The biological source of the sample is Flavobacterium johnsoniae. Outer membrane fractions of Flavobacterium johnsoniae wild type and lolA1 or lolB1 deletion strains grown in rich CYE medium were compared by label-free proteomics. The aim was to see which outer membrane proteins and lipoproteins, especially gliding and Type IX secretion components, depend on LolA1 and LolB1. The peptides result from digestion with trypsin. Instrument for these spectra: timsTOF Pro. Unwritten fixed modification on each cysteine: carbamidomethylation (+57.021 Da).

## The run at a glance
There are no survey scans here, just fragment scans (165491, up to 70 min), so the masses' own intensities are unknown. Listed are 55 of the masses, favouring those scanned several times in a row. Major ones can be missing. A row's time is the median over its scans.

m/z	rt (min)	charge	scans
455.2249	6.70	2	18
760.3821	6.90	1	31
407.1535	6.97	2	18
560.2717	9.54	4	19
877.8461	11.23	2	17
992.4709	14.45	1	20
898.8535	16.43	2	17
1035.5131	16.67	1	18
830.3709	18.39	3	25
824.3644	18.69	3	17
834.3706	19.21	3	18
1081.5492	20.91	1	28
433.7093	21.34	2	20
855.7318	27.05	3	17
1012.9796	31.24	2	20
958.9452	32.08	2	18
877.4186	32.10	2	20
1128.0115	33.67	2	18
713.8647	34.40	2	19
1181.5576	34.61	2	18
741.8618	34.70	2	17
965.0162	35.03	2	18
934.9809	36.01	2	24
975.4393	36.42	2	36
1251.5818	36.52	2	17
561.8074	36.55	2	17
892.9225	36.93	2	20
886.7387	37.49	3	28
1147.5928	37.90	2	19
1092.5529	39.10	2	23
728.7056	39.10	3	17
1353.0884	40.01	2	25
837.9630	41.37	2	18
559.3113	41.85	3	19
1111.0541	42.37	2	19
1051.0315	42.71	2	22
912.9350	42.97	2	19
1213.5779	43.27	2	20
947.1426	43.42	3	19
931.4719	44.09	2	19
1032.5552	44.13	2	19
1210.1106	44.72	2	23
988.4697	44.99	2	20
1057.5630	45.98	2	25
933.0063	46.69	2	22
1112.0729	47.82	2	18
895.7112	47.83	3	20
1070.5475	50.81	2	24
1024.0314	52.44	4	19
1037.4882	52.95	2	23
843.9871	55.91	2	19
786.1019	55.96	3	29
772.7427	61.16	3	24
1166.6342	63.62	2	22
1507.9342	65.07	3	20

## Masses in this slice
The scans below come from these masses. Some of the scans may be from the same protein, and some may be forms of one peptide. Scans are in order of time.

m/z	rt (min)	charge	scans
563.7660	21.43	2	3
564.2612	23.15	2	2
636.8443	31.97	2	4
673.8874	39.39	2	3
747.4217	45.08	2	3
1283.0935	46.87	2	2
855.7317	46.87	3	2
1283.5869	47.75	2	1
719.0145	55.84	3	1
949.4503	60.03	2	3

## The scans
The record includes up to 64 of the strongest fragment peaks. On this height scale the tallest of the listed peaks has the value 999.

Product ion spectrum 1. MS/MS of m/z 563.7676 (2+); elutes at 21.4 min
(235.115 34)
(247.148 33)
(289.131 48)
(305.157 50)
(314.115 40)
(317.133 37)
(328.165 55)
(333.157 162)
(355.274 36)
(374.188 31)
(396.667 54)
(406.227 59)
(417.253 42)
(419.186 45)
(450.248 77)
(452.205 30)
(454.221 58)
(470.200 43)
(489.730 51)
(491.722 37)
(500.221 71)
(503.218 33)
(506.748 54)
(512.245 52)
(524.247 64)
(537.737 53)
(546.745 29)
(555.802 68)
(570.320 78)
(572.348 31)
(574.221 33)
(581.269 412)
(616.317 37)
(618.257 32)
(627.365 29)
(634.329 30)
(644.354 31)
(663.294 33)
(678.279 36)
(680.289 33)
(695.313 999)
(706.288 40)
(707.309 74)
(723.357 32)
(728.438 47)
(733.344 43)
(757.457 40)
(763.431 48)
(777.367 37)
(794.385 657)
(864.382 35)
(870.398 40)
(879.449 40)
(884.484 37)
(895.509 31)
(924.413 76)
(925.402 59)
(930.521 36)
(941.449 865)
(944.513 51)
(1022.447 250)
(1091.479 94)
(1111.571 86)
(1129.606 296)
Fragment annotation: 524.247 -> y4; 581.269 -> y5; 695.313 -> y6; 794.385 -> y7; 941.449 -> y8; 506.748 -> y9(2+); 333.157 -> b3
Putative peptide: NAFVNGYEGR
Confidence in the match: 0.99

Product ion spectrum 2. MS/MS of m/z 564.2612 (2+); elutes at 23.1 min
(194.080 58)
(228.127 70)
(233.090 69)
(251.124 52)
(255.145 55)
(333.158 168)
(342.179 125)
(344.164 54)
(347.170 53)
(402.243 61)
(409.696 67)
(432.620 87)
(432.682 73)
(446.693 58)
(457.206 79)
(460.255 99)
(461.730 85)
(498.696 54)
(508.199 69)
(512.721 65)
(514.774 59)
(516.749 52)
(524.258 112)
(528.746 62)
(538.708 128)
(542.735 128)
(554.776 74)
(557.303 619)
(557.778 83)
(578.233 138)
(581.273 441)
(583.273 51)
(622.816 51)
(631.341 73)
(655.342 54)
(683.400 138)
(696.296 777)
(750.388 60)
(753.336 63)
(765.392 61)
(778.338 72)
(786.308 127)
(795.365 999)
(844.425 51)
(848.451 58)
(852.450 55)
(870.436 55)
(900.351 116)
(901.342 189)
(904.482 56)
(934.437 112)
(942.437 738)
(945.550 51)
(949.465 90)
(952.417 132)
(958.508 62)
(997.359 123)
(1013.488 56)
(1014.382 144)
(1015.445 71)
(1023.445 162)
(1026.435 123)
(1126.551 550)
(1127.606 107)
Compared with scan 1, the neutral mass is about 0.99 Da heavier. Shared peaks include scan 1's b3, y4 and y5. Moved by the same mass: that scan's y6 to 696.296, y7 to 795.365, y8 to 942.437.
Fragment annotation: 524.258 -> y4; 581.273 -> y5; 696.296 -> y6; 795.365 -> y7; 942.437 -> y8; 1013.488 -> y9; 333.158 -> b3; 344.164 -> y3-17; 778.338 -> y7-17
Putative peptide: NAFVN[+0.9840]GYEGR
Confidence in the match: 0.99

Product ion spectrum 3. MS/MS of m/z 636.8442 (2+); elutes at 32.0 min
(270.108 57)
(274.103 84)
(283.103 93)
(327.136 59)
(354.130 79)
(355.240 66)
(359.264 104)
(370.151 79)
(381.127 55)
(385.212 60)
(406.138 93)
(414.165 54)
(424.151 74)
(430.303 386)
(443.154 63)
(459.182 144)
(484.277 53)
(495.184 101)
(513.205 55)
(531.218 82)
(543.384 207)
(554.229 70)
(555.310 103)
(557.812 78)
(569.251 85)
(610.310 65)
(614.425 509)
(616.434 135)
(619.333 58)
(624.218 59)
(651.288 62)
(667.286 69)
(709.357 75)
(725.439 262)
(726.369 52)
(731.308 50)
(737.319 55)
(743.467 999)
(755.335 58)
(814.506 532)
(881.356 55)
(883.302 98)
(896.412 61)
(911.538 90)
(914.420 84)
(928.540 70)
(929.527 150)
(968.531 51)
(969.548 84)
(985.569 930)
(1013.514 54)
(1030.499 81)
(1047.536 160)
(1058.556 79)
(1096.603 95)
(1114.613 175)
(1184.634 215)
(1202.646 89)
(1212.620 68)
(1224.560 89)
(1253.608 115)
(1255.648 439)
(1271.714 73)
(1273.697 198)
Fragment annotation: 359.264 -> y3; 430.303 -> y4; 543.384 -> y5; 614.425 -> y6; 743.467 -> y7; 814.506 -> y8; 928.540 -> y9; 985.569 -> y10; 1114.613 -> y11; 557.812 -> y11(2+); 459.182 -> b5; 914.420 -> b10; 968.531 -> y10-17; 484.277 -> y10-18(2+); 1096.603 -> y11-18; 1184.634 -> y12-17; 270.108 -> b3-18; 327.136 -> b4-18; 896.412 -> b10-18; 274.103 -> internal SEG
Putative peptide: ASEGNAEALAVLK
Confidence in the match: 0.99

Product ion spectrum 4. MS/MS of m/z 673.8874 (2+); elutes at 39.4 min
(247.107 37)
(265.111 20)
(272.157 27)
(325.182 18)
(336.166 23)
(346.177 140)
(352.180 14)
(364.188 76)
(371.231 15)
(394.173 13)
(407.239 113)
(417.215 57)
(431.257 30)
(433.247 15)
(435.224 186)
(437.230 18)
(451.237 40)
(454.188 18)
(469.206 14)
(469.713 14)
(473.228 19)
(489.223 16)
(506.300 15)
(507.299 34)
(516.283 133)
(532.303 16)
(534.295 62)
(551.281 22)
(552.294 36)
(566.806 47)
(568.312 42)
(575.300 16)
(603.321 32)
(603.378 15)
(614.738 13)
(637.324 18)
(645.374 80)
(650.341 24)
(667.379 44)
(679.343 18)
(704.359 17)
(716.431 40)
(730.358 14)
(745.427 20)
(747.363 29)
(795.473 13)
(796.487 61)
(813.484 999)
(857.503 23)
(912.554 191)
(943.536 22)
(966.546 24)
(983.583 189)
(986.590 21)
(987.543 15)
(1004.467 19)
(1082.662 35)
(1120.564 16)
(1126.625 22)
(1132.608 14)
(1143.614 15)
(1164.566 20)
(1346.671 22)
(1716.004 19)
Fragment annotation: 431.257 -> y4; 532.303 -> y5; 716.431 -> y7; 813.484 -> y8; 407.239 -> y8(2+); 912.554 -> y9; 983.583 -> y10; 1082.662 -> y11; 364.188 -> b3; 435.224 -> b4; 534.295 -> b5; 795.473 -> y8-18; 966.546 -> y10-17; 247.107 -> b2-18; 346.177 -> b3-18; 417.215 -> b4-18; 516.283 -> b5-18; 506.300 -> a5; 371.231 -> internal TVAV; 568.312 -> internal PALTNA
Putative peptide: YTVAVPALTNAVK
Confidence in the match: 0.99

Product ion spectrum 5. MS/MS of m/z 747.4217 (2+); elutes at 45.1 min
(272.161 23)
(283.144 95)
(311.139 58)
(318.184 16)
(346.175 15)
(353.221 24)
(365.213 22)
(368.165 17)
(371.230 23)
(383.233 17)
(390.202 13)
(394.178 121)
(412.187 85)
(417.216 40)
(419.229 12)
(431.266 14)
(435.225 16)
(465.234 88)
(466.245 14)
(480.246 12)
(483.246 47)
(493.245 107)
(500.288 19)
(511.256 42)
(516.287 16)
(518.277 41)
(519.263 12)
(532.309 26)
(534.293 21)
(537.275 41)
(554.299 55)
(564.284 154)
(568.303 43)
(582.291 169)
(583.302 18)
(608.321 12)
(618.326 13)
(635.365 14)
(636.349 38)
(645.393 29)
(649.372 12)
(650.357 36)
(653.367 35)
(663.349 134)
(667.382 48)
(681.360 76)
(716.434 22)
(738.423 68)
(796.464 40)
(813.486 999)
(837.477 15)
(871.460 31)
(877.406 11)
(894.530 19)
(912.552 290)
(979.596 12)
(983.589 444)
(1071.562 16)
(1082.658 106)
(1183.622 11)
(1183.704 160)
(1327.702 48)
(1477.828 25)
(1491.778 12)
Compared with scan 4, the neutral mass is about 147.07 Da heavier. Shared peaks include scan 4's y4, y5, y7, y8, y9, y10 and y11. Moved by the same mass: that scan's b3 to 511.256 (b4 here), b4 to 582.291 (b5 here), b5 to 681.360 (b6 here).
Fragment annotation: 431.266 -> y4; 532.309 -> y5; 645.393 -> y6; 716.434 -> y7; 813.486 -> y8; 912.552 -> y9; 983.589 -> y10; 1082.658 -> y11; 1183.704 -> y12; 311.139 -> b2; 412.187 -> b3; 511.256 -> b4; 582.291 -> b5; 681.360 -> b6; 796.464 -> y8-17; 394.178 -> b3-18; 493.245 -> b4-18; 564.284 -> b5-18; 663.349 -> b6-18; 283.144 -> a2; 554.299 -> a5; 653.367 -> a6; 738.423 -> precursor-18(2+); 272.161 -> internal TVA; 371.230 -> internal TVAV; 435.225 -> internal YTVA
Putative peptide: FYTVAVPALTNAVK
Confidence in the match: 0.99

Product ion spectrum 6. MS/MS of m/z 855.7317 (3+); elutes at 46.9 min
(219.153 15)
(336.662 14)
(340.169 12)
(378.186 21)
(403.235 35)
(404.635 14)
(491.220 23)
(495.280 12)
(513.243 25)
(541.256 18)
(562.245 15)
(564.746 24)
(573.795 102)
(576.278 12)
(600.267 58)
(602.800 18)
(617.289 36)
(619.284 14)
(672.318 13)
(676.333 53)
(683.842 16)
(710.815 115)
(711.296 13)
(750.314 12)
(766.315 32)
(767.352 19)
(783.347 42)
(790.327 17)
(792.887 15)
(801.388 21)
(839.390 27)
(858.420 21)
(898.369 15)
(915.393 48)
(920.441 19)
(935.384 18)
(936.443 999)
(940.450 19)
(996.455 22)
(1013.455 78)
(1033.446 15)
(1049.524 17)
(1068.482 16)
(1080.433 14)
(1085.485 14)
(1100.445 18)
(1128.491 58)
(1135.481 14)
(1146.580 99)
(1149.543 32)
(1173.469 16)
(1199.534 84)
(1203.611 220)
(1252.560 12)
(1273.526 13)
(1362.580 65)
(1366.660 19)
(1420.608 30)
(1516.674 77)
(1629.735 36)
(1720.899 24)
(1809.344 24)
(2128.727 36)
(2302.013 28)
Fragment annotation: 676.333 -> y7; 839.390 -> y8; 936.443 -> y9; 1049.524 -> y10; 1146.580 -> y11; 573.795 -> y11(2+); 1203.611 -> y12; 1366.660 -> y13; 683.842 -> y13(2+); 378.186 -> b3; 541.256 -> b4; 783.347 -> b6; 1013.455 -> b8; 1128.491 -> b9; 1199.534 -> b10; 1362.580 -> b11; 1516.674 -> b13; 1629.735 -> b14; 1085.485 -> y20-18(2+); 2302.013 -> y21-17; 766.315 -> b6-17; 219.153 -> a2
Putative peptide: VFMYNQMVDAYGPIPYTEAGNGK
Confidence in the match: 0.99

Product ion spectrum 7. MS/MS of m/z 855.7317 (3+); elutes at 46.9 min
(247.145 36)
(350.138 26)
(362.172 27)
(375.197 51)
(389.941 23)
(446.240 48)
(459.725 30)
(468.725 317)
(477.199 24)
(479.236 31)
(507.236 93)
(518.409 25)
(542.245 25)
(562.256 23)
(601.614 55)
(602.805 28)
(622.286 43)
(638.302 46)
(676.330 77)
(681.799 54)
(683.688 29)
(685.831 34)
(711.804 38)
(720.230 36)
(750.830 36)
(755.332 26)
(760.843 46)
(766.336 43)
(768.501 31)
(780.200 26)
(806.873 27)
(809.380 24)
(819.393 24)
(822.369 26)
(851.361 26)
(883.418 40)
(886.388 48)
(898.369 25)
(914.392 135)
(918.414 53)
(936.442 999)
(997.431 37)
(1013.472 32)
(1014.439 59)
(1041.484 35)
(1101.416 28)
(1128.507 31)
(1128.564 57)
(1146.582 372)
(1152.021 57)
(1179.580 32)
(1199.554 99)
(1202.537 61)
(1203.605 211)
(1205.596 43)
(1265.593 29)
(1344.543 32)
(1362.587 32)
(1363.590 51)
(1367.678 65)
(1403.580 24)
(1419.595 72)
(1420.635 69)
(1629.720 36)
Same precursor as scan 6 and at about the same time. Shared peaks include scan 6's b8, b9, b11, b14, y7, y9, y11 and y12.
Fragment annotation: 375.197 -> y4; 446.240 -> y5; 676.330 -> y7; 936.442 -> y9; 468.725 -> y9(2+); 1146.582 -> y11; 1203.605 -> y12; 247.145 -> b2; 914.392 -> b7; 1013.472 -> b8; 1128.507 -> b9; 1362.587 -> b11; 1419.595 -> b12; 1629.720 -> b14; 822.369 -> y8-17; 459.725 -> y9-18(2+); 1128.564 -> y11-18; 883.418 -> y17-17(2+); 766.336 -> b6-17; 350.138 -> internal DAY; 362.172 -> internal PYT; 562.256 -> internal PYTEA; 1363.590 -> b11 M+1
Putative peptide: VFMYNQMVDAYGPIPYTEAGNGK
Confidence in the match: 0.90

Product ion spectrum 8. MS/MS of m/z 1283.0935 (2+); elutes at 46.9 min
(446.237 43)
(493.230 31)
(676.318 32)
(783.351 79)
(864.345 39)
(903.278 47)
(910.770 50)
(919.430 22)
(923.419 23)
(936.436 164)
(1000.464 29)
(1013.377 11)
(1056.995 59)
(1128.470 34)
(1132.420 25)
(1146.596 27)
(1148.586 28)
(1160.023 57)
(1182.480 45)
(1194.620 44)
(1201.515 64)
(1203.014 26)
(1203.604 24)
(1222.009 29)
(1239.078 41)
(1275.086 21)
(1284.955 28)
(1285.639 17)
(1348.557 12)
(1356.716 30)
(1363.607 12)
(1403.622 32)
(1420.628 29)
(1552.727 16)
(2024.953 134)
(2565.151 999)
Same neutral mass as scan 6, at another charge and at about the same time. The peaks in common include that scan's b6, b9, y7, y9, y11 and y12.
Fragment annotation: 446.237 -> y5; 676.318 -> y7; 936.436 -> y9; 1146.596 -> y11; 1203.604 -> y12; 1552.727 -> y15; 2024.953 -> y19; 1160.023 -> y21(2+); 783.351 -> b6; 1128.470 -> b9; 919.430 -> y9-17; 1182.480 -> b10-17
Putative peptide: VFMYNQMVDAYGPIPYTEAGNGK
Confidence in the match: 0.90

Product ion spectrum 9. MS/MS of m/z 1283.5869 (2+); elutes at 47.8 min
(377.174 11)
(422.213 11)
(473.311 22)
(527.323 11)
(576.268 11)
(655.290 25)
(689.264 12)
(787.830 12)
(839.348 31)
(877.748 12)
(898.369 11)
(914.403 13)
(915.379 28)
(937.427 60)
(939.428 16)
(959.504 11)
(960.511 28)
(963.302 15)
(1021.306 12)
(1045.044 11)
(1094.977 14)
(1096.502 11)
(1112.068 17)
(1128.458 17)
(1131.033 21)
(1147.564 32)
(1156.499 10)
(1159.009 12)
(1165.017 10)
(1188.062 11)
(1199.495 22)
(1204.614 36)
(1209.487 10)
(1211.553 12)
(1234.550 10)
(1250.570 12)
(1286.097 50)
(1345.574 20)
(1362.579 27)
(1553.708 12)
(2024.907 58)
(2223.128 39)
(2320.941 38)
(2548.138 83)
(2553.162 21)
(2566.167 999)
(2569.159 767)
Against scan 6, this peptide measures about 0.99 Da heavier. Shared peaks include scan 6's b11. Moved by the same mass: that scan's y9 to 937.427, y11 to 1147.564.
Fragment annotation: 576.268 -> y6; 937.427 -> y9; 1147.564 -> y11; 1553.708 -> y15; 1094.977 -> y20(2+); 655.290 -> b5; 914.403 -> b7; 1362.579 -> b11; 1345.574 -> b11-17; 2566.167 -> precursor
Putative peptide: VFMYNQMVDAYGPIPYTEAGN[+0.9840]GK
Confidence in the match: 0.65
Close rivals: another sequence or form (0.35)

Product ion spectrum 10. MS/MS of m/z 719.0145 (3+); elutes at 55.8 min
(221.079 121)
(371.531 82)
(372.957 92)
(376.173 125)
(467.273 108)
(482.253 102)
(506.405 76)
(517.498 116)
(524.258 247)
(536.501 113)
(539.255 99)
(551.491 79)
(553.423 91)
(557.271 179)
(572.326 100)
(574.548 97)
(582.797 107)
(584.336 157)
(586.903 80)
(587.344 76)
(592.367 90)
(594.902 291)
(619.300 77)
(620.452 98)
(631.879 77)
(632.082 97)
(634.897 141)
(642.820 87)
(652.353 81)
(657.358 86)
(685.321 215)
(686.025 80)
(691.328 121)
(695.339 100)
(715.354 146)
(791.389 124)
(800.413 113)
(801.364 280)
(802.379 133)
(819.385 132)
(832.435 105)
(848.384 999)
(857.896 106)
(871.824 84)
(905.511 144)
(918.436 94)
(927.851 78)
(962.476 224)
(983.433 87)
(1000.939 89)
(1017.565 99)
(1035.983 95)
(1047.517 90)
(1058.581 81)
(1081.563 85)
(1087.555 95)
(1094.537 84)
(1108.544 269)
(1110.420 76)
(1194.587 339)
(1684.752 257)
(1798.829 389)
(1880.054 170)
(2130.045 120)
Fragment annotation: 685.321 -> y5; 848.384 -> y6; 1108.544 -> y8; 619.300 -> y9(2+); 1798.829 -> y14; 819.385 -> b7; 1047.517 -> b9; 524.258 -> b9(2+); 1194.587 -> b10; 857.896 -> b14(2+); 539.255 -> y4-17; 1684.752 -> y13-17; 801.364 -> b7-18; 802.379 -> b7-17; 791.389 -> b13-18(2+)
Putative peptide: EKVPYDSVEFIYEDFFK
Confidence in the match: 0.99

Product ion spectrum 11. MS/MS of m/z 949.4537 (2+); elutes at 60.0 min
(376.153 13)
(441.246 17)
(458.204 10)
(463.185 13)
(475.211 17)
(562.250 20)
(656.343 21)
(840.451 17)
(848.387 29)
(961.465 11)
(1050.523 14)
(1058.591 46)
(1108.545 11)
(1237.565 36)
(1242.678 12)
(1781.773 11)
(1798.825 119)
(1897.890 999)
Compared with scan 10, this peptide measures about 257.13 Da lighter. Recurring here: scan 10's y6, y8 and y14. Shifted by that mass: scan 10's b7 to 562.250 (b5 here).
Fragment annotation: 441.246 -> y3; 848.387 -> y6; 961.465 -> y7; 1108.545 -> y8; 1237.565 -> y9; 1798.825 -> y14; 475.211 -> b4; 562.250 -> b5; 1050.523 -> b9; 1781.773 -> y14-17; 1897.890 -> precursor; 376.153 -> internal PYD; 463.185 -> internal PYDS
Putative peptide: VPYDSVEFIYEDFFK
Confidence in the match: 0.99

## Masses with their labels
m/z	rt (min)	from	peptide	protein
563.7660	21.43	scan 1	NAFVNGYEGR	RagB/SusD domain protein (A5FI96)
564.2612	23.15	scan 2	NAFVN[+0.9840]GYEGR	RagB/SusD domain protein (A5FI96)
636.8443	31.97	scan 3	ASEGNAEALAVLK	RagB/SusD domain protein (A5FI96)
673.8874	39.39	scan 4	YTVAVPALTNAVK	RagB/SusD domain protein (A5FI96)
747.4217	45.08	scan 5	FYTVAVPALTNAVK	RagB/SusD domain protein (A5FI96)
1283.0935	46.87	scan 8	VFMYNQMVDAYGPIPYTEAGNGK	RagB/SusD domain protein (A5FI96)
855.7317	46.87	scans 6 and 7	VFMYNQMVDAYGPIPYTEAGNGK	RagB/SusD domain protein (A5FI96)
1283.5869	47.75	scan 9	VFMYNQMVDAYGPIPYTEAGN[+0.9840]GK (uncertain)	RagB/SusD domain protein (A5FI96), if the peptide is right
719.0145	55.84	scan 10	EKVPYDSVEFIYEDFFK	RagB/SusD domain protein (A5FI96)
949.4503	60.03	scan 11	VPYDSVEFIYEDFFK	RagB/SusD domain protein (A5FI96)

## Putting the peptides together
- Scans 1, 2, 3, 4, 5, 6, 7, 8, 10 and 11: 7 peptides of RagB/SusD domain protein (Fjoh_2044, A5FI96). These scans cover residues 99-108, 113-139 and 143-182 of its 532 residues. Scan 9 may belong here too.